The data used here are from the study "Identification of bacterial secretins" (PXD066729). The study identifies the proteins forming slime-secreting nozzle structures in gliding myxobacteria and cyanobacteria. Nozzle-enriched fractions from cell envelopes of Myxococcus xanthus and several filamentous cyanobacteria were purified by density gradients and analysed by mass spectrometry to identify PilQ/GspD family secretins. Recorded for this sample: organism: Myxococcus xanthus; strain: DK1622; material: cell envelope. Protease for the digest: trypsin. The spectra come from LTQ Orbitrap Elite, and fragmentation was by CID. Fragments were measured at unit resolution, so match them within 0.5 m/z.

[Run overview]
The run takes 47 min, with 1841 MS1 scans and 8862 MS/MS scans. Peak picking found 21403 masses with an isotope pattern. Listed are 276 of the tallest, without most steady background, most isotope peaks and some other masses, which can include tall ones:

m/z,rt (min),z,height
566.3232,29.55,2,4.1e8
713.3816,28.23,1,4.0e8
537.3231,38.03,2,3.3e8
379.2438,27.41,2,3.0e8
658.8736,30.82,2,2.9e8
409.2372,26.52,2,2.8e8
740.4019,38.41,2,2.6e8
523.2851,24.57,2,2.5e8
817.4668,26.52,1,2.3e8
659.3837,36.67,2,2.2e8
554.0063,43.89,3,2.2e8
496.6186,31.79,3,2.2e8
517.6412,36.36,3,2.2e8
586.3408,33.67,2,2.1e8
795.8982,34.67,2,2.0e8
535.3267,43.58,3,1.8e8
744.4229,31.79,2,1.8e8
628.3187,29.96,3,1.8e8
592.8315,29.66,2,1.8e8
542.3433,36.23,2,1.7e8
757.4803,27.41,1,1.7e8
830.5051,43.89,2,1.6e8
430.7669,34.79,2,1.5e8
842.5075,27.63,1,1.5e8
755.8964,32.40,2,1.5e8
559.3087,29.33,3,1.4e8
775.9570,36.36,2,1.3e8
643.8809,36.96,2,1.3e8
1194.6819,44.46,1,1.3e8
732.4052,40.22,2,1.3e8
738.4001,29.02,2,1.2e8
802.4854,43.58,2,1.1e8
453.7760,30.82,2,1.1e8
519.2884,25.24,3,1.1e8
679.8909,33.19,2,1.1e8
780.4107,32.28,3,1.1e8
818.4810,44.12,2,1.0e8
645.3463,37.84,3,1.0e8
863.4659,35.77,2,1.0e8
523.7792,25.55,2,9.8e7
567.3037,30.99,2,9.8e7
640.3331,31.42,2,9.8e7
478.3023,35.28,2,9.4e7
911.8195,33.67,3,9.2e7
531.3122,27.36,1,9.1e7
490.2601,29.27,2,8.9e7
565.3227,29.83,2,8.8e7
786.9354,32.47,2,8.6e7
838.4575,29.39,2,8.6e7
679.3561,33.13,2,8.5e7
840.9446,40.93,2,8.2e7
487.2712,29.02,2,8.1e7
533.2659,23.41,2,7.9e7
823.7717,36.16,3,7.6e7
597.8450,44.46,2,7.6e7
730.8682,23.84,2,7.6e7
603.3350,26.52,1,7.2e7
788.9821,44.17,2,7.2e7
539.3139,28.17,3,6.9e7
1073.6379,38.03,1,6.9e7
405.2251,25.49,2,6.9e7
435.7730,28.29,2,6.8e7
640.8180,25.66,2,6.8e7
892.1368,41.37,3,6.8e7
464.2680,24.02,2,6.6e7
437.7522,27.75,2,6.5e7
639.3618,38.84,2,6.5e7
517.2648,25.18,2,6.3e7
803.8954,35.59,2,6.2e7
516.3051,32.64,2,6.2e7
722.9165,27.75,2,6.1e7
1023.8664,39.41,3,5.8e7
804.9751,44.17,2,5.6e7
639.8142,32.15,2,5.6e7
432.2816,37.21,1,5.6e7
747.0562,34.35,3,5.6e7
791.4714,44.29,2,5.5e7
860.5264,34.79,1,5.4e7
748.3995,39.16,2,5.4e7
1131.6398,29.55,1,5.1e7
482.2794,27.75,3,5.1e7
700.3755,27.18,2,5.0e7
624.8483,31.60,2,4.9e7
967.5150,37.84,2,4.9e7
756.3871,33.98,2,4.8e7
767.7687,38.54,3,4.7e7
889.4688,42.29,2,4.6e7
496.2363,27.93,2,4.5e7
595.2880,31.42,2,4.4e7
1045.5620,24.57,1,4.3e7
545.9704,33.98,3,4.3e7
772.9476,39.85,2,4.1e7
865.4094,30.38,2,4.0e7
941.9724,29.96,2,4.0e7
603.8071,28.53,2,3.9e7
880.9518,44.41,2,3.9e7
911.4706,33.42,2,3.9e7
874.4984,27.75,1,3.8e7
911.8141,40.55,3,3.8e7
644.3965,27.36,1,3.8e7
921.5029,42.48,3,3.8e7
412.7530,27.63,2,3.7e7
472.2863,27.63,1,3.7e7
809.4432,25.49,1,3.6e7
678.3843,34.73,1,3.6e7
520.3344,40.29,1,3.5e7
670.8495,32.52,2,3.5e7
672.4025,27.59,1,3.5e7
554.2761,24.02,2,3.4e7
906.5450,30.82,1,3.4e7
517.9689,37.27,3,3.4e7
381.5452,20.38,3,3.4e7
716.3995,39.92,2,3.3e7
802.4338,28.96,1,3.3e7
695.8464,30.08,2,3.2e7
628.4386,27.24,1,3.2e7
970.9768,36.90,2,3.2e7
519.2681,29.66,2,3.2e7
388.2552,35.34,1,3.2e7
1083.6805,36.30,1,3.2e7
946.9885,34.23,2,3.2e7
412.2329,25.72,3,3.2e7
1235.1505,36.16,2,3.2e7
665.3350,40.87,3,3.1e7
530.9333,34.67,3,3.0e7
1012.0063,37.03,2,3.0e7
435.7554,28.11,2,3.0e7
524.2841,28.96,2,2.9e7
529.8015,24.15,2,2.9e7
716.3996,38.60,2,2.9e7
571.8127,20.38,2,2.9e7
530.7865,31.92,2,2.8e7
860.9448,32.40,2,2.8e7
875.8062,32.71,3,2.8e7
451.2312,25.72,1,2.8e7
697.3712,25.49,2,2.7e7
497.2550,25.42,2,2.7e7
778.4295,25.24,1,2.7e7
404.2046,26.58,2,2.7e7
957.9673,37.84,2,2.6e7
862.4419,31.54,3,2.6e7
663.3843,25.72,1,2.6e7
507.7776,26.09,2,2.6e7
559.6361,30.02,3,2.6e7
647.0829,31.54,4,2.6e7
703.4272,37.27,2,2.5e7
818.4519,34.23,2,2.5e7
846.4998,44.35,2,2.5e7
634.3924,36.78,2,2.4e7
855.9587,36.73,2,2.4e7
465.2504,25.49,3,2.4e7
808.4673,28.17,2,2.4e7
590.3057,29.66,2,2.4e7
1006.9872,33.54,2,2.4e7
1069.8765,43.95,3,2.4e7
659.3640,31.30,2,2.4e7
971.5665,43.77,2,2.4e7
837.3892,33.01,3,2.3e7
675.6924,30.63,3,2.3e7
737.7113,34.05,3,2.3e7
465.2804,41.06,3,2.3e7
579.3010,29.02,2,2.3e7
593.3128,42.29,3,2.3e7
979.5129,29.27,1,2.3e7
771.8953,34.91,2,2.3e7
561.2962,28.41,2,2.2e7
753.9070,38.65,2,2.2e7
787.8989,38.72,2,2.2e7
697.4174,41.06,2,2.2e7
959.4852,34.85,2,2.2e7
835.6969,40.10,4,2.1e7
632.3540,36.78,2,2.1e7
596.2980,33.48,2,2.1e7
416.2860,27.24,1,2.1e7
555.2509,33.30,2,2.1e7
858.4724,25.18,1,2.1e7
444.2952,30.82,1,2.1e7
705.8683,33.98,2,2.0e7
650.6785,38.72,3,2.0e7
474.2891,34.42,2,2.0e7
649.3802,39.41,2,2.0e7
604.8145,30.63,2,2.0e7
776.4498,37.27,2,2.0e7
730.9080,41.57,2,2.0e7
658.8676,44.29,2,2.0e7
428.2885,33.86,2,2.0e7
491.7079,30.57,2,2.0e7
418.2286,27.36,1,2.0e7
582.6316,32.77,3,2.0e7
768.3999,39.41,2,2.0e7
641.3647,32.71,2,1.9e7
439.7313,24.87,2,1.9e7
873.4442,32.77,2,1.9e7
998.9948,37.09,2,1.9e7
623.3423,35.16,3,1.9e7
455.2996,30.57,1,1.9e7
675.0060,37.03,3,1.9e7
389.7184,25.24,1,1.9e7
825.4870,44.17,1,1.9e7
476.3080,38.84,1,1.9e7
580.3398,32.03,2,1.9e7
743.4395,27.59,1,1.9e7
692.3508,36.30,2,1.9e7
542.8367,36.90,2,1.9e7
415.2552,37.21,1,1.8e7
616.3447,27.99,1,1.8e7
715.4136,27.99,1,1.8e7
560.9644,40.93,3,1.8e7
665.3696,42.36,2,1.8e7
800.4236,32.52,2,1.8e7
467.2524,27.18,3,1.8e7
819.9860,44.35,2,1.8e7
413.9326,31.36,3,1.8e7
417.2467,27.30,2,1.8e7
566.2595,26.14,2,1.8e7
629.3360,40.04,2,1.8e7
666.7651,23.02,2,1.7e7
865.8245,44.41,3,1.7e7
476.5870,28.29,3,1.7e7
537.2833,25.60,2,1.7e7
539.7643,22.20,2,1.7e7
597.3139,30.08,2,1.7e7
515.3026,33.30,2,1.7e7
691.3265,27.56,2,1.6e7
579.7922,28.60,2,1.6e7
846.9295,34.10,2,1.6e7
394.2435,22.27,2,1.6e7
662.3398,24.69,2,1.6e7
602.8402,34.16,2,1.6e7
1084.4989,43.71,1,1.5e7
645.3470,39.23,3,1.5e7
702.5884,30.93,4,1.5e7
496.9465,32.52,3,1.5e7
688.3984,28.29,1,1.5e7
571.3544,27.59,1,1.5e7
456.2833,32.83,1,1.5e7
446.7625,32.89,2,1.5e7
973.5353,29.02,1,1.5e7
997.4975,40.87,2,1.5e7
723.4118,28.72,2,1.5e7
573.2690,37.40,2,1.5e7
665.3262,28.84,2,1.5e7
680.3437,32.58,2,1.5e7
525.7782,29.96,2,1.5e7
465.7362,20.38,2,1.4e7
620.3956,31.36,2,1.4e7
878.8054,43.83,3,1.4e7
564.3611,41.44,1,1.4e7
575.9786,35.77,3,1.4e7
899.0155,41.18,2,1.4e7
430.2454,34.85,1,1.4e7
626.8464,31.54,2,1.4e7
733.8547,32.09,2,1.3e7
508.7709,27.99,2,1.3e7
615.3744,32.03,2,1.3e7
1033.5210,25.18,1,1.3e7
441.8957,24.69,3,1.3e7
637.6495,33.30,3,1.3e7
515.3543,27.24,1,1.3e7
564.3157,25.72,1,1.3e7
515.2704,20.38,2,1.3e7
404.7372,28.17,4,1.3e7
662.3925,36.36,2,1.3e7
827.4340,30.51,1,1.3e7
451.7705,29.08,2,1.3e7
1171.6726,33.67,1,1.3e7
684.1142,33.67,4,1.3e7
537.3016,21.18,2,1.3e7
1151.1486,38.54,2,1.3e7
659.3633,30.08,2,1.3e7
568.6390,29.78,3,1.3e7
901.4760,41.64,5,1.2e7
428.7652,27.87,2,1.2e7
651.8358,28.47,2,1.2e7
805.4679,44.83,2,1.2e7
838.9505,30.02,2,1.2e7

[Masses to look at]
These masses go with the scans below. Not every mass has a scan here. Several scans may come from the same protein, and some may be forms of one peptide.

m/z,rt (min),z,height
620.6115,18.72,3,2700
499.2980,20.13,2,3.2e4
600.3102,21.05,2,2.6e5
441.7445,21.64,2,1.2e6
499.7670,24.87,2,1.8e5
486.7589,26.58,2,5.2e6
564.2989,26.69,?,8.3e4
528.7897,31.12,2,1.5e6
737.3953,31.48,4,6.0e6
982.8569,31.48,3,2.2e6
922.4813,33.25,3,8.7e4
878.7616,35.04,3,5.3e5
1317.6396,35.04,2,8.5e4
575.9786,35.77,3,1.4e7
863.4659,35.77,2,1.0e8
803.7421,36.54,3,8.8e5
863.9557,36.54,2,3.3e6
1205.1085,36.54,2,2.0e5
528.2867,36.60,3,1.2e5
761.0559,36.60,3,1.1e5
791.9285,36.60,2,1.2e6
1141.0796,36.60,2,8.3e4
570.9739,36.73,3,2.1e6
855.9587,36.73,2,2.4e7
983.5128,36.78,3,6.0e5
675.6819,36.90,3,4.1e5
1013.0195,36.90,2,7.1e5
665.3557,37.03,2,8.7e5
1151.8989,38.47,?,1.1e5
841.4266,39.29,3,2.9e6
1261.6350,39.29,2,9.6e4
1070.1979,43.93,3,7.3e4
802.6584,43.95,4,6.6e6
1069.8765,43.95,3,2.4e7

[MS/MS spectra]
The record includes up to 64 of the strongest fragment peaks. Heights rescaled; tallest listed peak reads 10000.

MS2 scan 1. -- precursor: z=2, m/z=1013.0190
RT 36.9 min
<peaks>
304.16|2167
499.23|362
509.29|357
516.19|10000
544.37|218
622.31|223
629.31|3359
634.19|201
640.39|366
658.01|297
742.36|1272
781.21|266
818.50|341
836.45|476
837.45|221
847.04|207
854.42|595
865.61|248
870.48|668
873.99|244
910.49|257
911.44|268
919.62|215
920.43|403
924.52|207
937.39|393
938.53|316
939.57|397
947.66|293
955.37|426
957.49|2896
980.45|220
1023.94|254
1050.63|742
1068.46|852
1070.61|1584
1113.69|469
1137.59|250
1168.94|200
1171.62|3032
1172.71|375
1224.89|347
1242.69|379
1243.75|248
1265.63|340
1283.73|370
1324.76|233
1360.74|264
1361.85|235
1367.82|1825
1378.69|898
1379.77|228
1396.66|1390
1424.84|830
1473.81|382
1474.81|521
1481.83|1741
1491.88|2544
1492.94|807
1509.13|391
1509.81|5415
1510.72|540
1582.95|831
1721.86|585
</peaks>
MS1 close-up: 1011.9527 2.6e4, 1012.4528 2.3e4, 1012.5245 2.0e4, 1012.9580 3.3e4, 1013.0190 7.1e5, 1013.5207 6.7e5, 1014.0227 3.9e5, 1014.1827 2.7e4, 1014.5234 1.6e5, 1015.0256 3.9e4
Peak labels: 304.16 is y2; 516.19 is y4; 629.31 is y5; 742.36 is y6; 870.48 is y7; 957.49 is y8; 1070.61 is y9; 1171.62 is y10; 1367.82 is y12; 1424.84 is y13; 1481.83 is y14; 1582.95 is y15; 920.43 is y18++; 544.37 is b6; 854.42 is b10; 955.37 is b11; 1068.46 is b12; 1283.73 is b14; 1396.66 is b15; 1509.81 is b16; 1721.86 is b18; 499.23 is y4-NH3; 939.57 is y8-H2O; 640.39 is b8-H2O; 836.45 is b10-H2O; 937.39 is b11-H2O; 1050.63 is b12-H2O; 1137.59 is b13-H2O; 1265.63 is b14-H2O; 1378.69 is b15-H2O; 1491.88 is b16-H2O; 1172.71 is y10 13C; 1492.94 is b16-H2O 13C; 1510.72 is b16 13C
Leading candidate: GQEGATGGPVTLSQIIPDER [99%]
Source protein: General secretion pathway protein D (gspD, Q1D9E0, Myxococcus xanthus)

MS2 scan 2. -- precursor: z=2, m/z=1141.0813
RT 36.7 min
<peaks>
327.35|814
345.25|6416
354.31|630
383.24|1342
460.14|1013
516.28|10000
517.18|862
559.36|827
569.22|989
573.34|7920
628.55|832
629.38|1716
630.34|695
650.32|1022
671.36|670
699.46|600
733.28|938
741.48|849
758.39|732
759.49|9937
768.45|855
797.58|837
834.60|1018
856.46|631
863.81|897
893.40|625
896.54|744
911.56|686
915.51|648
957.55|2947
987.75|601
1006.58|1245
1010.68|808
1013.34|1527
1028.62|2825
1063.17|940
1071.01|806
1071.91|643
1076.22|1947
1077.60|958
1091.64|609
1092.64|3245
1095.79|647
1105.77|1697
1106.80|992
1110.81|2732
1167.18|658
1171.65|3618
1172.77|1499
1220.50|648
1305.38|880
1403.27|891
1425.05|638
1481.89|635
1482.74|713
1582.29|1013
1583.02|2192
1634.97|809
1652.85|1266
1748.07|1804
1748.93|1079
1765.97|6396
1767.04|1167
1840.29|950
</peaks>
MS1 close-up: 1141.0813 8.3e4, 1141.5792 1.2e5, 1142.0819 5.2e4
Against scan 1, this peptide measures about 256.12 Da heavier. Recurring here: that scan's y4, y5, y8, y10, y14 and y15. Moved by the same mass: that scan's b15 to 1652.85 (b18 here), b16 to 1765.97 (b19 here).
Peak labels: 516.28 is y4; 629.38 is y5; 957.55 is y8; 1171.65 is y10; 1481.89 is y14; 741.48 is y14++; 1583.02 is y15; 1013.34 is y20++; 1105.77 is y22++; 699.46 is b8; 1652.85 is b18; 1765.97 is b19; 911.56 is y18-H2O++; 896.54 is b11-H2O; 1092.64 is b13-H2O; 671.36 is a8; 517.18 is y4 13C; 630.34 is y5 13C; 1172.77 is y10 13C; 1482.74 is y14 13C; 1767.04 is b19 13C
Leading candidate: AGQGQEGATGGPVTLSQIIPDER [99%]
Source protein: General secretion pathway protein D (gspD, Q1D9E0, Myxococcus xanthus)

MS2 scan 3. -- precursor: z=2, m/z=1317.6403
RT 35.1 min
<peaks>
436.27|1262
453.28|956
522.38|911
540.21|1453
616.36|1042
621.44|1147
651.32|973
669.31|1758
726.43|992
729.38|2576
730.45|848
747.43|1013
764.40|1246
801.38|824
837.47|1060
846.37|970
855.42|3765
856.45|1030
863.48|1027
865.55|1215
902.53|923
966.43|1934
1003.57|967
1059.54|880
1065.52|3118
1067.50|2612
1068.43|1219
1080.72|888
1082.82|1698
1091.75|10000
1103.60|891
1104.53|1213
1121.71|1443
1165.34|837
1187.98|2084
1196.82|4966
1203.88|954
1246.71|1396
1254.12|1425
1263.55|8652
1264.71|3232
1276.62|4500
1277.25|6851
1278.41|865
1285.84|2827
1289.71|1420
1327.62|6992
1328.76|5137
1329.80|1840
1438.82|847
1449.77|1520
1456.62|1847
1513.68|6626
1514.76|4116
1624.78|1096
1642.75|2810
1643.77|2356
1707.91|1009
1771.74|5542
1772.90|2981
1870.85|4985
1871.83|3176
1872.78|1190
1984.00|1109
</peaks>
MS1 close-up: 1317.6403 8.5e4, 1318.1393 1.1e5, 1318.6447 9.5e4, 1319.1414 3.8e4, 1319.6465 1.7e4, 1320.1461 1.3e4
Peak labels: 865.55 is y7; 966.43 is y8; 1067.50 is y9; 1327.62 is y11; 1456.62 is y12; 1513.68 is y13; 1642.75 is y14; 1771.74 is y15; 1870.85 is y16; 1984.00 is y17; 1091.75 is y19++; 1196.82 is y21++; 453.28 is b4; 651.32 is b6; 764.40 is b7; 863.48 is b8; 1121.71 is b10; 1624.78 is y14-H2O; 436.27 is b4-NH3; 747.43 is b7-NH3; 846.37 is b8-NH3; 1103.60 is b10-H2O; 1104.53 is b10-NH3; 1289.71 is b12-H2O; 522.38 is a5; 1068.43 is y9 13C; 1328.76 is y11 13C; 1514.76 is y13 13C; 1643.77 is y14 13C; 1772.90 is y15 13C; 1871.83 is y16 13C
Leading candidate: QNPIPTIVEEGEPYTTNEQM[Oxidation]VTK [99%]
Source protein: General secretion pathway protein D (gspD, Q1D9E0, Myxococcus xanthus)

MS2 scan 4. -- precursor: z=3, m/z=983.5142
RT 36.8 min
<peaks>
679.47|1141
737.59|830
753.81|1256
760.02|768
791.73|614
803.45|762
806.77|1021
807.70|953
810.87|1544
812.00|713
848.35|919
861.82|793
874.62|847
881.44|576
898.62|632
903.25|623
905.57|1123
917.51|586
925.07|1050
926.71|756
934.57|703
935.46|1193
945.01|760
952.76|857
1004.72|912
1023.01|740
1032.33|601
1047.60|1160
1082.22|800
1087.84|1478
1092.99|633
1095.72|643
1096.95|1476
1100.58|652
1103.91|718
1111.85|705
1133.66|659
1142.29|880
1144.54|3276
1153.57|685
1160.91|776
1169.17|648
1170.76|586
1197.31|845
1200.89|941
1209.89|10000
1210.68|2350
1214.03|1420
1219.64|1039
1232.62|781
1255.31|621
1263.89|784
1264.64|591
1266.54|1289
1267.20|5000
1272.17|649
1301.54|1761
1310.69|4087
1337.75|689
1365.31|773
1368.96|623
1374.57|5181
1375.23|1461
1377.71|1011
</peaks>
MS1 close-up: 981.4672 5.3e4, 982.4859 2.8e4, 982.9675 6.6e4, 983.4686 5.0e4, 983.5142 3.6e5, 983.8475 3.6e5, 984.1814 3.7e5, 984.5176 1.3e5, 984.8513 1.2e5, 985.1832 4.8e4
Peak labels: none
Leading candidate: unassigned

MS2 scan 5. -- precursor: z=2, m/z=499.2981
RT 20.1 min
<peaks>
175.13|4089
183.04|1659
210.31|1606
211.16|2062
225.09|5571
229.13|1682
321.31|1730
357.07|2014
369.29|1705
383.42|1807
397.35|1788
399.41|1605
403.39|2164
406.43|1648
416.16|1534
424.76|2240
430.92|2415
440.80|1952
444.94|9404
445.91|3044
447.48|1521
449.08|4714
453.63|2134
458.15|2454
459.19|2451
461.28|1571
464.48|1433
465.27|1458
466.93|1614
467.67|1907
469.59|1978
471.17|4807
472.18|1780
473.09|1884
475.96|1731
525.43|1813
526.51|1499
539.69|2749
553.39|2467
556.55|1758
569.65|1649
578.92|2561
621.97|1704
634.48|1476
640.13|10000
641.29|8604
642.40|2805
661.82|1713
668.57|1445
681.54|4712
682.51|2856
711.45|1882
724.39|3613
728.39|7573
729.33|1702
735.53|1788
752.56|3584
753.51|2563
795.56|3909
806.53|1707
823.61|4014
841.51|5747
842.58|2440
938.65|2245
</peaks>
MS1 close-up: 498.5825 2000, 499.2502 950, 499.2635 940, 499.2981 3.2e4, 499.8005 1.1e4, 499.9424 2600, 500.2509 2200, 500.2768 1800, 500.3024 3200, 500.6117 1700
Peak labels: 175.13 is y1; 444.94 is y4; 321.31 is y6++; 728.39 is y7; 841.51 is y8; 357.07 is b3; 553.39 is b5; 681.54 is b6; 752.56 is b7; 823.61 is b8; 229.13 is y2-NH3; 735.53 is b7-NH3; 806.53 is b8-NH3; 445.91 is y4 13C; 729.33 is y7 13C; 842.58 is y8 13C
Leading candidate: RLSPVQAAR [99%]
Source protein: Efflux transporter, HAE1 family, inner membrane component (MXAN_5032, Q1D2D6, Myxococcus xanthus)

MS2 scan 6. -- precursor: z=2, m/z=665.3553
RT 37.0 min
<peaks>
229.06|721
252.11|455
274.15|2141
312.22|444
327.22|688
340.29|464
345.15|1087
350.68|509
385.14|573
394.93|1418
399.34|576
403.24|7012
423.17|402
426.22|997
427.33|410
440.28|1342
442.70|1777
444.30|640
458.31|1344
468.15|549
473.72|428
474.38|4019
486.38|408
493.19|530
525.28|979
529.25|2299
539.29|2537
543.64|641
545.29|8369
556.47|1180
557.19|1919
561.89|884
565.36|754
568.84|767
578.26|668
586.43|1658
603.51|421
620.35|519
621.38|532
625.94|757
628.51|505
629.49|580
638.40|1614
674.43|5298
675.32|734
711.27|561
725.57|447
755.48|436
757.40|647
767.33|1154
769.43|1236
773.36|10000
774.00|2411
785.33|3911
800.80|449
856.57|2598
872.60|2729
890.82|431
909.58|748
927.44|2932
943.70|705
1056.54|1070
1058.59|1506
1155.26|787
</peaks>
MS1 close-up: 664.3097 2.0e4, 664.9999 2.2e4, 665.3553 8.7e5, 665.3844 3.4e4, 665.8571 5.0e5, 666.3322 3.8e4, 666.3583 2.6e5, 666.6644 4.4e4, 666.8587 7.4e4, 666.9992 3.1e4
Peak labels: 274.15 is y2; 403.24 is y3; 474.38 is y4; 545.29 is y5; 674.43 is y6; 773.36 is y7; 872.60 is y8; 943.70 is y9; 1058.59 is y10; 586.43 is y11++; 458.31 is b5; 557.19 is b6; 785.33 is b8; 856.57 is b9; 927.44 is b10; 1056.54 is b11; 385.14 is y3-H2O; 755.48 is y7-H2O; 440.28 is b5-H2O; 539.29 is b6-H2O; 638.40 is b7-H2O; 767.33 is b8-H2O; 909.58 is b10-H2O; 757.40 is a8; 675.32 is y6 13C
Leading candidate: SAIDAVVEAAEVR [99%]
Source protein: Efflux transporter, HAE1 family, inner membrane component (MXAN_5032, Q1D2D6, Myxococcus xanthus)

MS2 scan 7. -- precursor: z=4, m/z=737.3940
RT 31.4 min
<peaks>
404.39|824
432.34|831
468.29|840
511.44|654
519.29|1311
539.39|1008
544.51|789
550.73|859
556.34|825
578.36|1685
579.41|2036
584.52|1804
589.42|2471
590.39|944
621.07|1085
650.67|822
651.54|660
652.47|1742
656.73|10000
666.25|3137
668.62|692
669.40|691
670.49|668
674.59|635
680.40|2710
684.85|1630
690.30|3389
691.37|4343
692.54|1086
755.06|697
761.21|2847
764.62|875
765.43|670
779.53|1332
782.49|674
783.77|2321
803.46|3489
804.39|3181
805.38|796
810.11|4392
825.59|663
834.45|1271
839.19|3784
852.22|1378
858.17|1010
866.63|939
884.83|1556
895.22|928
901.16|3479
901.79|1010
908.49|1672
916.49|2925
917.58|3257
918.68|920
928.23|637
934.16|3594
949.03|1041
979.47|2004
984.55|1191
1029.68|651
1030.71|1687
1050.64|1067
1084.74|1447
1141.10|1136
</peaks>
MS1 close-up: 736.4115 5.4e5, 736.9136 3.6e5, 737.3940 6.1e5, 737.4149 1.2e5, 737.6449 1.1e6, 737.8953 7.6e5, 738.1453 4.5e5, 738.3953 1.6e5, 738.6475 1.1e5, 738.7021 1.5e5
Peak labels: 432.34 is y4; 519.29 is y5; 666.25 is y6; 779.53 is y7; 908.49 is y8; 979.47 is y9; 1050.64 is y10; 511.44 is b5; 1029.68 is b10; 579.41 is b12++; 684.85 is b15++; 783.77 is b17++; 834.45 is b18++; 884.83 is b19++; 949.03 is b20++; 984.55 is b21++; 1084.74 is b23++; 1141.10 is b24++; 839.19 is b26+++; 901.16 is b28+++; 934.16 is b29+++; 825.59 is b18-H2O++; 656.73 is b21+++ or b14++
Leading candidate: GRTPVPARPPGAPGGPTTTQAAELFSGEVK [99%]
Source protein: General secretion pathway protein D (gspD, Q1D9E0, Myxococcus xanthus)

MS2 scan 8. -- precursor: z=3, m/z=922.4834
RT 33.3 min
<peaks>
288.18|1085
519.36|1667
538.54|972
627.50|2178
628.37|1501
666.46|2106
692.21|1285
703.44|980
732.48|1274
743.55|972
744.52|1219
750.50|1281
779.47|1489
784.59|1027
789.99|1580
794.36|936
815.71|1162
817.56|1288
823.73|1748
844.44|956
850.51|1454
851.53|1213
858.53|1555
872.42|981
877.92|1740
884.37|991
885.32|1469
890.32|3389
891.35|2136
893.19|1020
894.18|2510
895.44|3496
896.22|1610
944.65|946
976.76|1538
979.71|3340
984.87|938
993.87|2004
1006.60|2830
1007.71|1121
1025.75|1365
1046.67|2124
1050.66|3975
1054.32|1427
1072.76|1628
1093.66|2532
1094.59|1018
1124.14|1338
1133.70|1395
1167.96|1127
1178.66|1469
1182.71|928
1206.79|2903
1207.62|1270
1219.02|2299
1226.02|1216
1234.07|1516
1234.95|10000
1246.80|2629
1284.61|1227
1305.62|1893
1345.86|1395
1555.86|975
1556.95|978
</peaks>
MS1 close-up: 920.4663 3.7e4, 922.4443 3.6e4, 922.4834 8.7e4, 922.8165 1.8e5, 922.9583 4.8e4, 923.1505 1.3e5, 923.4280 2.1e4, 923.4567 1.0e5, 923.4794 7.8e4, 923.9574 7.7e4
Peak labels: 519.36 is y5; 666.46 is y6; 779.47 is y7; 979.71 is y9; 1050.66 is y10; 1178.66 is y11; 789.99 is y15++; 895.44 is y18++; 1234.95 is y25++; 823.73 is y25+++; 976.76 is b10; 858.53 is b18++; 894.18 is b19++; 1124.14 is b23++; 1167.96 is b24++; 732.48 is y14-H2O++
Leading candidate: TPVQ[Deamidated]ARPPGAPGGPTTTQAAELFSGEVK [45%]; or TPVQARPPGAPGGPTTTQAAELFSGEVK isolated at M+1 [30%]; or none of these [25%]
Source protein: a variant or close relative of General secretion pathway protein D (gspD, Q1D9E0, Myxococcus xanthus), if the peptide is right

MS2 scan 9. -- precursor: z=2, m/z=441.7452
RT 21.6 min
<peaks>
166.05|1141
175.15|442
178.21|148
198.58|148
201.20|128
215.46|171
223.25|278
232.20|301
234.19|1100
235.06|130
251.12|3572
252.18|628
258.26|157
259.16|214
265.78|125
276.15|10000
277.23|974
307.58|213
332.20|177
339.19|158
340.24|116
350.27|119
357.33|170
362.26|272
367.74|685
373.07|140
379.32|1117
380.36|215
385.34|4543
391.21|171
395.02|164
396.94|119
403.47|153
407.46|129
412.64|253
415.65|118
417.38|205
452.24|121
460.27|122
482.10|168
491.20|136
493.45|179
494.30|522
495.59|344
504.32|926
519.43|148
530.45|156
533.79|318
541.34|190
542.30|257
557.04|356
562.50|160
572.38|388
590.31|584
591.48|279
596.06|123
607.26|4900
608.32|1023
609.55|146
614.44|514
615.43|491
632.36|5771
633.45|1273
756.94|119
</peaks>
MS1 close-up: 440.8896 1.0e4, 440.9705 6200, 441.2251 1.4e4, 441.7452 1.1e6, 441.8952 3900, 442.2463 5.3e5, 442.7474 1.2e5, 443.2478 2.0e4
Peak labels: 175.15 is y1; 276.15 is y2; 504.32 is y4; 632.36 is y6; 385.34 is y7++; 251.12 is b2; 379.32 is b4; 494.30 is b5; 607.26 is b6; 259.16 is y2-NH3; 614.44 is y6-H2O; 590.31 is b6-NH3; 223.25 is a2; 380.36 is b4 13C; 591.48 is b6-NH3 13C; 608.32 is b6 13C; 633.45 is y6 13C
Leading candidate: LHGADLTR [80%]; or LHGALDTR [20%]
Source protein: Pentapeptide repeat-containing protein (NIES46_04200, A0A5M3T3C2, Limnospira platensis), if the peptide is right

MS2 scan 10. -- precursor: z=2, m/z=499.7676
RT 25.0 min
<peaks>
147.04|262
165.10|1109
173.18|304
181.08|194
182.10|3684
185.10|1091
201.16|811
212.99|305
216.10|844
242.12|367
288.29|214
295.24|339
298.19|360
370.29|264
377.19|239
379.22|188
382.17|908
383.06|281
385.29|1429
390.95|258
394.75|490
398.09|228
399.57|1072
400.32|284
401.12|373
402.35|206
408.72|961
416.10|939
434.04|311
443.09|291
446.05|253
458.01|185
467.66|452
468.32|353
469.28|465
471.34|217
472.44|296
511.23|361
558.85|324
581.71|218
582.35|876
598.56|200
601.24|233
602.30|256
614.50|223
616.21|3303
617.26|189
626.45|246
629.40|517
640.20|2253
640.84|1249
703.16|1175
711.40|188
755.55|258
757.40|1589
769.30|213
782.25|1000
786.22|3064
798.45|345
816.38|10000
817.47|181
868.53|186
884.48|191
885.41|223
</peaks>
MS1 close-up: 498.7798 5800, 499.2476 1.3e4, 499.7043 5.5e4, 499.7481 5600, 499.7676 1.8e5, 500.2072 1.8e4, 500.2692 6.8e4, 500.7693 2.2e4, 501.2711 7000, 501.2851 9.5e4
Peak labels: 288.29 is y2; 385.29 is y3; 629.40 is y5; 757.40 is y6; 885.41 is y7; 242.12 is b2; 370.29 is b3; 711.40 is b6
Leading candidate: LQQEDPLR [50%]; or none of these [50%]
Source protein: TonB family protein (MXAN_1688, Q1DBN3, Myxococcus xanthus), if the peptide is right

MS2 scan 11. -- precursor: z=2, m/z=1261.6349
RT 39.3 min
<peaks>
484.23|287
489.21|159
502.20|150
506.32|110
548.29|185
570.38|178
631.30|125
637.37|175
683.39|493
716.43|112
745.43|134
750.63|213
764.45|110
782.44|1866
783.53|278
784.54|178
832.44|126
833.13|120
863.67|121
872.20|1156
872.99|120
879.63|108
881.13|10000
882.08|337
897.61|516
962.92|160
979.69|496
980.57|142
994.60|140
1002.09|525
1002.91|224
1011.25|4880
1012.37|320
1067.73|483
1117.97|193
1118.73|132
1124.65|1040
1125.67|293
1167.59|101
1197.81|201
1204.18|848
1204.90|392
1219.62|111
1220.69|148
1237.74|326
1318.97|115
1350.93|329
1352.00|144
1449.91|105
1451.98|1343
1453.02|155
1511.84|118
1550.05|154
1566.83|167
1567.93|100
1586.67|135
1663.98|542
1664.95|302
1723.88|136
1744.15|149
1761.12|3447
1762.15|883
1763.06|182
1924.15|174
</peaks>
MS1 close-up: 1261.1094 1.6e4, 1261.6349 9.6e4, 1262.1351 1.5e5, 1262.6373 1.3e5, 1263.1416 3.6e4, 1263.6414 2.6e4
Peak labels: 683.39 is y6; 782.44 is y7; 897.61 is y8; 1124.65 is y10; 1237.74 is y11; 1350.93 is y12; 1451.98 is y13; 1663.98 is y15; 1761.12 is y16; 881.13 is y16++; 1011.25 is y18++; 1067.73 is y19++; 1204.18 is y22++; 872.20 is y16-H2O++; 1002.09 is y18-H2O++; 484.23 is b5-H2O; 783.53 is y7 13C; 1125.67 is y10 13C; 1352.00 is y12 13C; 1453.02 is y13 13C; 1664.95 is y15 13C; 1762.15 is y16 13C
Leading candidate: DGDTIPYPPDTIIINDVGSNIHR [99%]
Source protein: General secretion pathway protein D (gspD, Q1D9E0, Myxococcus xanthus)

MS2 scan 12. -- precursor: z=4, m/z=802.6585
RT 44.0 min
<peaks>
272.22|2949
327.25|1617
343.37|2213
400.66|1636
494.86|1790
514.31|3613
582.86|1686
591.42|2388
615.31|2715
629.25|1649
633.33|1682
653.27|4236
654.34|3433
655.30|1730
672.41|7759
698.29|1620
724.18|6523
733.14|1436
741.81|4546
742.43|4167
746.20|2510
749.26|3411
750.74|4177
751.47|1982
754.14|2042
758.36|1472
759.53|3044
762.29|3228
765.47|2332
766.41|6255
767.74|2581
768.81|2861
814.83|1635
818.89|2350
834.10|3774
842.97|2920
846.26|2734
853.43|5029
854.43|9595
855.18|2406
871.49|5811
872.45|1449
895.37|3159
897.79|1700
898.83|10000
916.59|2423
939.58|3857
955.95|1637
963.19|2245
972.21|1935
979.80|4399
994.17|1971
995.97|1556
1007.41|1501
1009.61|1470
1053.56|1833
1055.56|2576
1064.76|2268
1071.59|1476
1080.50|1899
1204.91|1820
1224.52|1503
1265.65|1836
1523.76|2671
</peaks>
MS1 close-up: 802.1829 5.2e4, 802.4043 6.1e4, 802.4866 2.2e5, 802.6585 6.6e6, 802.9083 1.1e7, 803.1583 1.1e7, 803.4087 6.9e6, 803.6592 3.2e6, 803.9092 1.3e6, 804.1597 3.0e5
Peak labels: 272.22 is y2; 343.37 is y3; 514.31 is y5; 615.31 is y6; 672.41 is y7; 871.49 is y9; 1071.59 is y11; 750.74 is y15++; 842.97 is y17++; 972.21 is y19++; 1007.41 is y20++; 1064.76 is y21++; 327.25 is b3; 653.27 is b5; 766.41 is b6; 895.37 is b7; 1009.61 is b8; 1080.50 is b9; 1265.65 is b11; 633.33 is b11++; 1523.76 is b13; 818.89 is b14++; 854.43 is b15++; 1204.91 is b22++; 853.43 is y9-H2O; 1053.56 is y11-H2O; 963.19 is y19-H2O++; 1055.56 is y21-H2O++; 939.58 is b17-H2O++; 995.97 is b18-H2O++; 872.45 is y9 13C
Leading candidate: INVYYLENANAEELASTLQSLAQGTGNAPR [99%]
Source protein: General secretion pathway protein D (gspD, Q1D9E0, Myxococcus xanthus)

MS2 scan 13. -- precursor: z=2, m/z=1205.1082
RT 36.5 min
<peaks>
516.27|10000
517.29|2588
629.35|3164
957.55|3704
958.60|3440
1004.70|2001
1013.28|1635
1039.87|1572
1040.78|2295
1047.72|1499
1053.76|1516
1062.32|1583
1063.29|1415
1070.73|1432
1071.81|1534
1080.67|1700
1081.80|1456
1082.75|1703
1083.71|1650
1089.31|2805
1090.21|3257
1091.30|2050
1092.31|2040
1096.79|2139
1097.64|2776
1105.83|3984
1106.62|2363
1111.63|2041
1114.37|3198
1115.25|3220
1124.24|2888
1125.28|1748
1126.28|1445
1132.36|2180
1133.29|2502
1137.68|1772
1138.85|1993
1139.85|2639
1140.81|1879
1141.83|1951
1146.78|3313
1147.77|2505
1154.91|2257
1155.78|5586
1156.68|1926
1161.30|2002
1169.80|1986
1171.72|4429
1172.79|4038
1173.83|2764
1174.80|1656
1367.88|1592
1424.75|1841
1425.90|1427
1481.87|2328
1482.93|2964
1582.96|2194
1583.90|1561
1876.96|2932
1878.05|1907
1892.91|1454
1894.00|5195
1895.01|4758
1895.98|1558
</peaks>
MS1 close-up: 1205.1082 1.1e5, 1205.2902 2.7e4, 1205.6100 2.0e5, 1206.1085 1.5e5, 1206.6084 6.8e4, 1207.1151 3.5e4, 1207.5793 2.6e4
Compared with scan 2, the neutral mass is about 128.05 Da heavier. Shared peaks include that scan's y4, y5, y8, y10, y14, y15, y20++ and y22++. Moved by the same mass: that scan's b19 to 1894.00 (b20 here).
Peak labels: 516.27 is y4; 629.35 is y5; 957.55 is y8; 1070.73 is y9; 1171.72 is y10; 1367.88 is y12; 1424.75 is y13; 1481.87 is y14; 1582.96 is y15; 1013.28 is y20++; 1105.83 is y22++; 1894.00 is b20; 1876.96 is b20-NH3; 517.29 is y4 13C; 1172.79 is y10 13C; 1425.90 is y13 13C; 1583.90 is y15 13C; 1878.05 is b20-NH3 13C; 1895.01 is b20 13C
Leading candidate: QAGQGQEGATGGPVTLSQIIPDER [99%]
Source protein: General secretion pathway protein D (gspD, Q1D9E0, Myxococcus xanthus)

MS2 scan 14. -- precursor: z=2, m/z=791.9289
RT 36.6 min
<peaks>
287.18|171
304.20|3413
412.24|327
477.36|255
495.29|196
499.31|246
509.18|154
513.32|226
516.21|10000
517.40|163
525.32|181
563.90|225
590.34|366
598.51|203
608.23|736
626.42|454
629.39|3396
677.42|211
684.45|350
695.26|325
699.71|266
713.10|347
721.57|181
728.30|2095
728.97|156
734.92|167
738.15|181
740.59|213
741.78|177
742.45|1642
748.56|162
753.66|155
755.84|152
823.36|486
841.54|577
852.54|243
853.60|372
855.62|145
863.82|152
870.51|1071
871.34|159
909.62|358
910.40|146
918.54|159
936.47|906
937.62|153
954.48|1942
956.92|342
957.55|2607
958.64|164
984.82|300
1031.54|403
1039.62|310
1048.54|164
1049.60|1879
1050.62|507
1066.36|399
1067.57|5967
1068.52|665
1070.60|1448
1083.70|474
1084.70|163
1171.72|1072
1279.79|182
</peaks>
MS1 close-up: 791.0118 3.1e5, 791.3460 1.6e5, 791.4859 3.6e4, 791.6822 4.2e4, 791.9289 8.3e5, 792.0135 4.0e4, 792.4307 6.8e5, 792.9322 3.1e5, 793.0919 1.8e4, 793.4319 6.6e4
Relative to scan 1, the neutral mass is about 442.18 Da lighter. The peaks in common include that scan's y2, y4, y5, y6, y7, y8, y9 and y10. Shifted by that mass: scan 1's b10 to 412.24 (b5 here), b11 to 513.32 (b6 here), b12 to 626.42 (b7 here), b14 to 841.54 (b9 here), b15 to 954.48 (b10 here).
Peak labels: 304.20 is y2; 516.21 is y4; 629.39 is y5; 742.45 is y6; 870.51 is y7; 957.55 is y8; 1070.60 is y9; 1171.72 is y10; 684.45 is y12++; 713.10 is y13++; 412.24 is b5; 513.32 is b6; 626.42 is b7; 841.54 is b9; 954.48 is b10; 1067.57 is b11; 499.31 is y4-NH3; 852.54 is y7-H2O; 853.60 is y7-NH3; 936.47 is b10-H2O; 1049.60 is b11-H2O; 1039.62 is a11; 517.40 is y4 13C; 871.34 is y7 13C; 958.64 is y8 13C; 1068.52 is b11 13C
Leading candidate: TGGPVTLSQIIPDER [99%]
Source protein: General secretion pathway protein D (gspD, Q1D9E0, Myxococcus xanthus)

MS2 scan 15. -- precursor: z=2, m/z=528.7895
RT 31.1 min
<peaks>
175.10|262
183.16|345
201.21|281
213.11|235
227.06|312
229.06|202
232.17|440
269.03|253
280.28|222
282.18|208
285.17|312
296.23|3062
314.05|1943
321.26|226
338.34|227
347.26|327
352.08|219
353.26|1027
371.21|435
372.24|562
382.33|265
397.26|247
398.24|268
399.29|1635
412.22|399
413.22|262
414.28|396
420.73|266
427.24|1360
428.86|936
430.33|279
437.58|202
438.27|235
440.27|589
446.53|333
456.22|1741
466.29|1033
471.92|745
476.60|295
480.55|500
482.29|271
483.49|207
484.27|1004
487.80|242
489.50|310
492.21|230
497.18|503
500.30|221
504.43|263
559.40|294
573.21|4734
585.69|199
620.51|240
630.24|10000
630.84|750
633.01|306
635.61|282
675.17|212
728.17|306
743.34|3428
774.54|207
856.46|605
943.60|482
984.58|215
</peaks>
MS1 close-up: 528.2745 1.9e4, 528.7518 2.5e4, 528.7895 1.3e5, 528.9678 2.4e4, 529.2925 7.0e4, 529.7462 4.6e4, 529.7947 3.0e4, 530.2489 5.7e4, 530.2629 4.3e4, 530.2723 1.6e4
Peak labels: 175.10 is y1; 232.17 is y2; 347.26 is y3; 573.21 is y5; 630.24 is y6; 743.34 is y7; 856.46 is y8; 428.86 is y8++; 201.21 is b2; 314.05 is b3; 427.24 is b4; 484.27 is b5; 183.16 is b2-H2O; 296.23 is b3-H2O; 466.29 is b5-H2O; 399.29 is a4; 456.22 is a5
Leading candidate: ISIIGPEN[Deamidated]GR [98%]
Source protein: General secretion pathway protein D (gspD, Q1D9E0, Myxococcus xanthus)

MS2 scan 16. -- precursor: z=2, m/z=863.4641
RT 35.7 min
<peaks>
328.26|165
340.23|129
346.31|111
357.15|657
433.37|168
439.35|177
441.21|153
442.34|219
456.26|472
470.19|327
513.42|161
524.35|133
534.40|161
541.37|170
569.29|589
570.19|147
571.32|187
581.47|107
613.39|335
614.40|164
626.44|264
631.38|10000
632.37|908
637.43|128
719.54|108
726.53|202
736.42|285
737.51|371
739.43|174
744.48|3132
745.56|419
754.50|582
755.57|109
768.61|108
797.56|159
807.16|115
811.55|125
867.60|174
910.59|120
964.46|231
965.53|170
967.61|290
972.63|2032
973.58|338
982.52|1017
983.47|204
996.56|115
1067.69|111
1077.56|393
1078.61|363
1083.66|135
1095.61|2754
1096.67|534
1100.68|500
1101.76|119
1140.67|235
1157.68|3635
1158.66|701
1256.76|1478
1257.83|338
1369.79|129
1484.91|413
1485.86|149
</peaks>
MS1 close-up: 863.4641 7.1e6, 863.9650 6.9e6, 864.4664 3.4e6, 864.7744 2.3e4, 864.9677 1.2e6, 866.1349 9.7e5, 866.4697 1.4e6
Peak labels: 631.38 is y7; 744.48 is y8; 972.63 is y10; 1100.68 is y11; 1157.68 is y12; 1256.76 is y13; 1484.91 is y15; 357.15 is b3; 470.19 is b4; 569.29 is b5; 626.44 is b6; 754.50 is b7; 867.60 is b8; 982.52 is b9; 1095.61 is b10; 613.39 is y7-H2O; 1140.67 is y12-NH3; 736.42 is b7-H2O; 737.51 is b7-NH3; 964.46 is b9-H2O; 1077.56 is b10-H2O; 442.34 is a4; 570.19 is b5 13C; 632.37 is y7 13C; 745.56 is y8 13C; 755.57 is b7 13C; 973.58 is y10 13C; 983.47 is b9 13C; 1096.67 is b10 13C; 1101.76 is y11 13C; 1158.66 is y12 13C; 1257.83 is y13 13C; 1485.86 is y15 13C
Leading candidate: IQDIVGQIDIPTSGGGR [99%]
Source protein: General secretion pathway protein D (gspD, Q1D9E0, Myxococcus xanthus)

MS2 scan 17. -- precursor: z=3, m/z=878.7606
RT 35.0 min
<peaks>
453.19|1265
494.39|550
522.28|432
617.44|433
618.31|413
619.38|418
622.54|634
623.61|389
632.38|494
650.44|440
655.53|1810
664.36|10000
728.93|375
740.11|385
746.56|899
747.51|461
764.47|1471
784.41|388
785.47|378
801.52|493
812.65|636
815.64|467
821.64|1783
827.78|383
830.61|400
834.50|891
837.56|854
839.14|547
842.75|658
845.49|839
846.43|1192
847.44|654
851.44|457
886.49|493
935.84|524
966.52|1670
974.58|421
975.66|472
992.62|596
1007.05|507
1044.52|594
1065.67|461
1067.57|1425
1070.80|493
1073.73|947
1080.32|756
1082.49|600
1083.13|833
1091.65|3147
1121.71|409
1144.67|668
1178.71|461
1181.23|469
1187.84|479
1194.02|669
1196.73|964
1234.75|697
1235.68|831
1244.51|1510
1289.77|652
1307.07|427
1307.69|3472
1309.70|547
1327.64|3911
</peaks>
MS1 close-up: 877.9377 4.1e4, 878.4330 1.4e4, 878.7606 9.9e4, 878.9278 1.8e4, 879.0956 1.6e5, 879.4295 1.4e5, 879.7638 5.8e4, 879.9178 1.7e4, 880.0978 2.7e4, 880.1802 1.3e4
The same neutral mass as scan 3, at another charge and at about the same time. The peaks in common include that scan's b4, b7, b10, y8, y9, y11, y19++ and y21++.
Peak labels: 494.39 is y4; 966.52 is y8; 1067.57 is y9; 1327.64 is y11; 664.36 is y11++; 728.93 is y12++; 886.49 is y15++; 1091.65 is y19++; 1196.73 is y21++; 453.19 is b4; 764.47 is b7; 1121.71 is b10; 1178.71 is b11; 1307.69 is b12; 784.41 is b14++; 1007.05 is b18++; 1144.67 is b20++; 655.53 is y11-H2O++; 845.49 is b8-H2O; 846.43 is b8-NH3; 974.58 is b9-H2O; 1235.68 is b22-H2O++; 1244.51 is b22++ or y22-H2O++
Leading candidate: QNPIPTIVEEGEPYTTNEQM[Oxidation]VTK [99%]
Source protein: General secretion pathway protein D (gspD, Q1D9E0, Myxococcus xanthus)

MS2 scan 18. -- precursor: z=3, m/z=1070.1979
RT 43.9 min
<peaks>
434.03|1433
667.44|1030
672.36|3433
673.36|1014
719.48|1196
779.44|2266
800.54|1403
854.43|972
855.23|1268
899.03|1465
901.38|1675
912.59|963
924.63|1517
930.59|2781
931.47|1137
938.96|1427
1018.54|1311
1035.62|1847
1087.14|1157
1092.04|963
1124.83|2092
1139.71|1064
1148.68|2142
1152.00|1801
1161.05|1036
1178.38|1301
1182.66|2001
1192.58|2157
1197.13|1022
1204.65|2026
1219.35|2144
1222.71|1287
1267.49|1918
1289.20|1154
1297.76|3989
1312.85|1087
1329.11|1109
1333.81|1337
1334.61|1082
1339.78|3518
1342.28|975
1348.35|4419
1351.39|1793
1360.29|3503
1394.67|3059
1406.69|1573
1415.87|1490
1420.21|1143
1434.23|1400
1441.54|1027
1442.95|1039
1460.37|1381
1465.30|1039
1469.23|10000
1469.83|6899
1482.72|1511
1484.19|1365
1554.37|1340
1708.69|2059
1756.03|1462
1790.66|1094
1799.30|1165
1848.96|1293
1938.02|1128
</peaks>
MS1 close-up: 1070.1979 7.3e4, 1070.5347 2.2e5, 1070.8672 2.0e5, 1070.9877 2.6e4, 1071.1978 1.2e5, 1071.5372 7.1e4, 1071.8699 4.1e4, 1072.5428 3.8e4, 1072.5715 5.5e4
Peak labels: 672.36 is y7; 800.54 is y8; 1312.85 is y13; 1360.29 is y26++; 1441.54 is y27++; 1708.69 is b15; 855.23 is b15++; 1297.76 is b24++; 1348.35 is b25++; 1469.23 is b28++; 854.43 is y9-NH3; 1182.66 is y12-NH3; 1148.68 is y23-H2O++; 1351.39 is y26-H2O++; 1460.37 is b28-H2O++; 673.36 is y7 13C
Leading candidate: INVYYLEN[Deamidated]ANAEELASTLQSLAQGTGNAPR [20%]; or INVYYLENAN[Deamidated]AEELASTLQSLAQGTGNAPR [15%]; or IN[Deamidated]VYYLENANAEELASTLQSLAQGTGNAPR [5%]; or none of these [60%]
Source protein: General secretion pathway protein D (gspD, Q1D9E0, Myxococcus xanthus), if the peptide is right

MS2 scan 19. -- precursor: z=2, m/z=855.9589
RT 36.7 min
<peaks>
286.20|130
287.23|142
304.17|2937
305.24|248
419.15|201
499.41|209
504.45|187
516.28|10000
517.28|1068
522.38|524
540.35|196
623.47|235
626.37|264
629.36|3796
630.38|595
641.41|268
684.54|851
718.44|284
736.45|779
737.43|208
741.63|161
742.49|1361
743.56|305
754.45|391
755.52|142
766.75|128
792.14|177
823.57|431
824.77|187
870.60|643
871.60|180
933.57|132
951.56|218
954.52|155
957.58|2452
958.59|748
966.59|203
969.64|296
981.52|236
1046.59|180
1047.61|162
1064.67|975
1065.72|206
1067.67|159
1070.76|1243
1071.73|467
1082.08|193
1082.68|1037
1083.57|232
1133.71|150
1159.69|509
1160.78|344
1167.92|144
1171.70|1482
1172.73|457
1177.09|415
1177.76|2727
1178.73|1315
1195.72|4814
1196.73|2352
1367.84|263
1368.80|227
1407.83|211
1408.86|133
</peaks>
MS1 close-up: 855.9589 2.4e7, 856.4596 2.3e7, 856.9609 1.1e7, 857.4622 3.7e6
Relative to scan 14, this peptide measures about 128.06 Da heavier. Shared peaks include scan 14's y4, y5, y6, y7, y8, y9, y10 and y12++. Moved by the same mass: scan 14's b5 to 540.35 (b7 here), b6 to 641.41 (b8 here), b7 to 754.45 (b9 here), b9 to 969.64 (b11 here), b10 to 1082.68 (b12 here).
Peak labels: 304.17 is y2; 419.15 is y3; 516.28 is y4; 629.36 is y5; 742.49 is y6; 870.60 is y7; 957.58 is y8; 1070.76 is y9; 1171.70 is y10; 1367.84 is y12; 684.54 is y12++; 540.35 is b7; 641.41 is b8; 754.45 is b9; 969.64 is b11; 1082.68 is b12; 1195.72 is b13; 499.41 is y4-NH3; 522.38 is b7-H2O; 623.47 is b8-H2O; 736.45 is b9-H2O; 823.57 is b10-H2O; 951.56 is b11-H2O; 1064.67 is b12-H2O; 1177.76 is b13-H2O; 517.28 is y4 13C; 630.38 is y5 13C; 737.43 is b9-H2O 13C; 743.56 is y6 13C; 755.52 is b9 13C; 871.60 is y7 13C; 958.59 is y8 13C; 1071.73 is y9 13C; 1083.57 is b12 13C; 1172.73 is y10 13C; 1196.73 is b13 13C; 1368.80 is y12 13C
Leading candidate: GATGGPVTLSQIIPDER [99%]
Source protein: General secretion pathway protein D (gspD, Q1D9E0, Myxococcus xanthus)

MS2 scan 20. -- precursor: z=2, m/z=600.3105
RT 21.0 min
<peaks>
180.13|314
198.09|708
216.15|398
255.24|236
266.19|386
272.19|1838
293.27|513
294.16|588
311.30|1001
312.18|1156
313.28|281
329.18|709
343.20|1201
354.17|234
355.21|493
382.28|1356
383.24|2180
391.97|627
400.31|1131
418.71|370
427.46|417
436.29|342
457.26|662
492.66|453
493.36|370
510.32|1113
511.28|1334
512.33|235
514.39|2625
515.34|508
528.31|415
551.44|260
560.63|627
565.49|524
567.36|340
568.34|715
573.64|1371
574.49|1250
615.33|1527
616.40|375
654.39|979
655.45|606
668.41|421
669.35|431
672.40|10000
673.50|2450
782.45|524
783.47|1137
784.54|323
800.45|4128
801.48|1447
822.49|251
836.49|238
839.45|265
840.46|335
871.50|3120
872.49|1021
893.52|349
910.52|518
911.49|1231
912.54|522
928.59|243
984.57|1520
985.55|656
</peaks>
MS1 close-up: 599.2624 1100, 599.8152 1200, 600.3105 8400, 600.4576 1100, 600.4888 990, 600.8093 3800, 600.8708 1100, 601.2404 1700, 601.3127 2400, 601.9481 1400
Compared with scan 12, this peptide measures about 2008.00 Da lighter. The peaks in common include scan 12's y2, y3, y5, y6, y7 and y9.
Peak labels: 272.19 is y2; 343.20 is y3; 457.26 is y4; 514.39 is y5; 615.33 is y6; 672.40 is y7; 800.45 is y8; 871.50 is y9; 436.29 is y9++; 984.57 is y10; 216.15 is b2; 329.18 is b3; 400.31 is b4; 528.31 is b5; 928.59 is b10; 255.24 is y2-NH3; 654.39 is y7-H2O; 782.45 is y8-H2O; 783.47 is y8-NH3; 198.09 is b2-H2O; 311.30 is b3-H2O; 312.18 is b3-NH3; 382.28 is b4-H2O; 383.24 is b4-NH3; 510.32 is b5-H2O; 511.28 is b5-NH3; 567.36 is b6-H2O; 568.34 is b6-NH3; 668.41 is b7-H2O; 669.35 is b7-NH3; 839.45 is b9-H2O; 840.46 is b9-NH3; 910.52 is b10-H2O; 911.49 is b10-NH3; 512.33 is b5-NH3 13C; 515.34 is y5 13C; 616.40 is y6 13C; 673.50 is y7 13C; 784.54 is y8-NH3 13C; 801.48 is y8 13C; 872.49 is y9 13C; 912.54 is b10-NH3 13C; 985.55 is y10 13C
Leading candidate: QSLAQGTGNAPR [99%]
Source protein: General secretion pathway protein D (gspD, Q1D9E0, Myxococcus xanthus)

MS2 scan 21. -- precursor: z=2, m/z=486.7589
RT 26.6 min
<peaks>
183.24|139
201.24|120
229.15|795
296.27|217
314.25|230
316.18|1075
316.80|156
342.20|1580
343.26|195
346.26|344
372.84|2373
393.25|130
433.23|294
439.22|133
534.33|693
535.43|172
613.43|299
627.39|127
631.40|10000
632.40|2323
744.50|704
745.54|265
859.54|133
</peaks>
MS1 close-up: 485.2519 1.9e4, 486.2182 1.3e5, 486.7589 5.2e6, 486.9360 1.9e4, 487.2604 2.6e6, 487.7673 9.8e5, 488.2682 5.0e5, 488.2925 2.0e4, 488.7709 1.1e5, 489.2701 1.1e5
Against scan 16, this peptide measures about 753.41 Da lighter. Recurring here: that scan's y7 and y8. Moved by the same mass: that scan's b9 to 229.15 (b2 here), b10 to 342.20 (b3 here).
Peak labels: 346.26 is y4; 433.23 is y5; 534.33 is y6; 631.40 is y7; 316.18 is y7++; 744.50 is y8; 372.84 is y8++; 229.15 is b2; 342.20 is b3; 627.39 is b6; 613.43 is y7-H2O; 314.25 is a3; 535.43 is y6 13C; 632.40 is y7 13C; 745.54 is y8 13C
Leading candidate: IDIPTSGGGR [99%]
Source protein: General secretion pathway protein D (gspD, Q1D9E0, Myxococcus xanthus)

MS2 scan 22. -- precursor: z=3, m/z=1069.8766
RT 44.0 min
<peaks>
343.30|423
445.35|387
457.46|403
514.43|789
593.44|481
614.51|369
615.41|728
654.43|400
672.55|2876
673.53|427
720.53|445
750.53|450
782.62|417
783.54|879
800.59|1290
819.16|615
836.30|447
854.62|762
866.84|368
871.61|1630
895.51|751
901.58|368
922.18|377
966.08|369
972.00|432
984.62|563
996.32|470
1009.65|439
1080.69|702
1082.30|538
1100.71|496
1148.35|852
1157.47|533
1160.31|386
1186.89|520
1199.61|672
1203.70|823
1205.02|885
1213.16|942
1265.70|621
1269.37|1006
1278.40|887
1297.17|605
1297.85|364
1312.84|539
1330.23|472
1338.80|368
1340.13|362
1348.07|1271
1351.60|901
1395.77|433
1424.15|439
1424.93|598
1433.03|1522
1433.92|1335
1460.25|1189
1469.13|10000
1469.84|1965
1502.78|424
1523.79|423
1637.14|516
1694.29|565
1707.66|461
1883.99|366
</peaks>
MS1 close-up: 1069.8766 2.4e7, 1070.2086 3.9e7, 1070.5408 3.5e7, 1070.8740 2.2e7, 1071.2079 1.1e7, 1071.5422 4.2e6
The same neutral mass as scan 12, in a different charge state and at about the same time. Recurring here: that scan's b11, b13, b22++, y3, y5, y6, y7 and y9.
Peak labels: 343.30 is y3; 457.46 is y4; 514.43 is y5; 615.41 is y6; 672.55 is y7; 800.59 is y8; 871.61 is y9; 984.62 is y10; 1199.61 is y12; 1312.84 is y13; 1157.47 is y23++; 1278.40 is y25++; 895.51 is b7; 1009.65 is b8; 1080.69 is b9; 1265.70 is b11; 1523.79 is b13; 1205.02 is b22++; 1348.07 is b25++; 1469.13 is b28++; 654.43 is y7-H2O; 782.62 is y8-H2O; 783.54 is y8-NH3; 1148.35 is y23-H2O++; 996.32 is b18-H2O++; 1160.31 is b21-H2O++; 1338.80 is b25-H2O++; 673.53 is y7 13C
Leading candidate: INVYYLENANAEELASTLQSLAQGTGNAPR [99%]
Source protein: General secretion pathway protein D (gspD, Q1D9E0, Myxococcus xanthus)

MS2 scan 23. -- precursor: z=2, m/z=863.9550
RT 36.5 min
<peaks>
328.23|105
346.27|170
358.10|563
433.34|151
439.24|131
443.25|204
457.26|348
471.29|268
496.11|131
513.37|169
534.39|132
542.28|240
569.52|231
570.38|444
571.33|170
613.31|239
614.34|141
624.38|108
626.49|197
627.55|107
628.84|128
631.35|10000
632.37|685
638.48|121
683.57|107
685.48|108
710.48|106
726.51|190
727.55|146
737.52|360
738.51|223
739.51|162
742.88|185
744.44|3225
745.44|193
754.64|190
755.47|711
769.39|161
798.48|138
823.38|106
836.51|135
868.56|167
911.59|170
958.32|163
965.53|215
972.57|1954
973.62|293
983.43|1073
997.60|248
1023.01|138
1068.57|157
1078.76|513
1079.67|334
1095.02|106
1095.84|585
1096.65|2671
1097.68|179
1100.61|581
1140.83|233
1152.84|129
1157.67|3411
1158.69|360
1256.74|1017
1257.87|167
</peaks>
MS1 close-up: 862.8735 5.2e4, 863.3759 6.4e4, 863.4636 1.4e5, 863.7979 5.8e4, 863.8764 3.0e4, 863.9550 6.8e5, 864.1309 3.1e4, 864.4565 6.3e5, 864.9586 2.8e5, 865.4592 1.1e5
Against scan 16, this peptide measures about 0.98 Da heavier. Shared peaks include that scan's y7, y8, y10, y11, y12 and y13.
Peak labels: 631.35 is y7; 744.44 is y8; 972.57 is y10; 1100.61 is y11; 1157.67 is y12; 1256.74 is y13; 358.10 is b3; 471.29 is b4; 570.38 is b5; 755.47 is b7; 983.43 is b9; 1096.65 is b10; 613.31 is y7-H2O; 737.52 is b7-H2O; 965.53 is b9-H2O; 1078.76 is b10-H2O; 443.25 is a4; 571.33 is b5 13C; 632.37 is y7 13C; 745.44 is y8 13C; 973.62 is y10 13C; 1097.68 is b10 13C; 1158.69 is y12 13C; 1257.87 is y13 13C
Leading candidate: IQ[Deamidated]DIVGQIDIPTSGGGR [98%]
Source protein: General secretion pathway protein D (gspD, Q1D9E0, Myxococcus xanthus)

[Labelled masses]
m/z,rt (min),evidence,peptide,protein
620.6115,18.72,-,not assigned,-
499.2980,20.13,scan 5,RLSPVQAAR,"Efflux transporter, HAE1 family, inner membrane component (Q1D2D6)"
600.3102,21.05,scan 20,QSLAQGTGNAPR,gspD
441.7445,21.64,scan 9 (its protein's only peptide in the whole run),LHGADLTR (uncertain),"Pentapeptide repeat-containing protein (A0A5M3T3C2), if the peptide is right (rests on one peptide)"
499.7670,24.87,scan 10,LQQEDPLR (uncertain),"TonB family protein (Q1DBN3), if the peptide is right"
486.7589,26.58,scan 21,IDIPTSGGGR,gspD
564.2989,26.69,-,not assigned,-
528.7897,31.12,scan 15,ISIIGPEN[Deamidated]GR,gspD
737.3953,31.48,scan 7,GRTPVPARPPGAPGGPTTTQAAELFSGEVK,gspD
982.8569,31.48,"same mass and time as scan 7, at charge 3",GRTPVPARPPGAPGGPTTTQAAELFSGEVK,gspD
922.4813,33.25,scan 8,TPVQ[Deamidated]ARPPGAPGGPTTTQAAELFSGEVK (only a guess),"a variant or close relative of gspD, if the peptide is right"
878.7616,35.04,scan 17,QNPIPTIVEEGEPYTTNEQM[Oxidation]VTK,gspD
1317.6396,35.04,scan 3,QNPIPTIVEEGEPYTTNEQM[Oxidation]VTK,gspD
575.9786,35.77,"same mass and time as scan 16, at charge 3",IQDIVGQIDIPTSGGGR,gspD
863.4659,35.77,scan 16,IQDIVGQIDIPTSGGGR,gspD
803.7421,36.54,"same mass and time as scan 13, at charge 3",QAGQGQEGATGGPVTLSQIIPDER,gspD
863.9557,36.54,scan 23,IQ[Deamidated]DIVGQIDIPTSGGGR,gspD
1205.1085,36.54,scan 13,QAGQGQEGATGGPVTLSQIIPDER,gspD
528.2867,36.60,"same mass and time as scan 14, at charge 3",TGGPVTLSQIIPDER,gspD
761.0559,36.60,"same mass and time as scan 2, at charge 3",AGQGQEGATGGPVTLSQIIPDER,gspD
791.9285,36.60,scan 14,TGGPVTLSQIIPDER,gspD
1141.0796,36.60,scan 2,AGQGQEGATGGPVTLSQIIPDER,gspD
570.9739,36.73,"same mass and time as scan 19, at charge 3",GATGGPVTLSQIIPDER,gspD
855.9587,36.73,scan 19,GATGGPVTLSQIIPDER,gspD
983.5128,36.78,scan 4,not assigned,-
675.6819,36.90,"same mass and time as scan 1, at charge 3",GQEGATGGPVTLSQIIPDER,gspD
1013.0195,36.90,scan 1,GQEGATGGPVTLSQIIPDER,gspD
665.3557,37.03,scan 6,SAIDAVVEAAEVR,"Efflux transporter, HAE1 family, inner membrane component (Q1D2D6)"
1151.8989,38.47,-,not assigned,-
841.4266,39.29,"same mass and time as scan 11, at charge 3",DGDTIPYPPDTIIINDVGSNIHR,gspD
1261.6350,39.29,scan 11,DGDTIPYPPDTIIINDVGSNIHR,gspD
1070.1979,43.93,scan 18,INVYYLEN[Deamidated]ANAEELASTLQSLAQGTGNAPR (only a guess),"gspD, if the peptide is right"
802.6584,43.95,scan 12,INVYYLENANAEELASTLQSLAQGTGNAPR,gspD
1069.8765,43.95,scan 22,INVYYLENANAEELASTLQSLAQGTGNAPR,gspD

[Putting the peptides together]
- Scans 1, 2, 3, 7, 11, 12, 13, 14, 15, 16, 17, 19, 20, 21, 22 and 23: 13 peptides of General secretion pathway protein D (gspD, Q1D9E0, Myxococcus xanthus). These scans cover residues 102-111, 151-173, 196-218, 283-306 and 322-398 of its 863 residues. Scans 8 and 18 may belong here too.
- Scans 5 and 6: 2 peptides of Efflux transporter, HAE1 family, inner membrane component (MXAN_5032, Q1D2D6, Myxococcus xanthus). These scans cover residues 426-434 and 954-966 of its 1048 residues.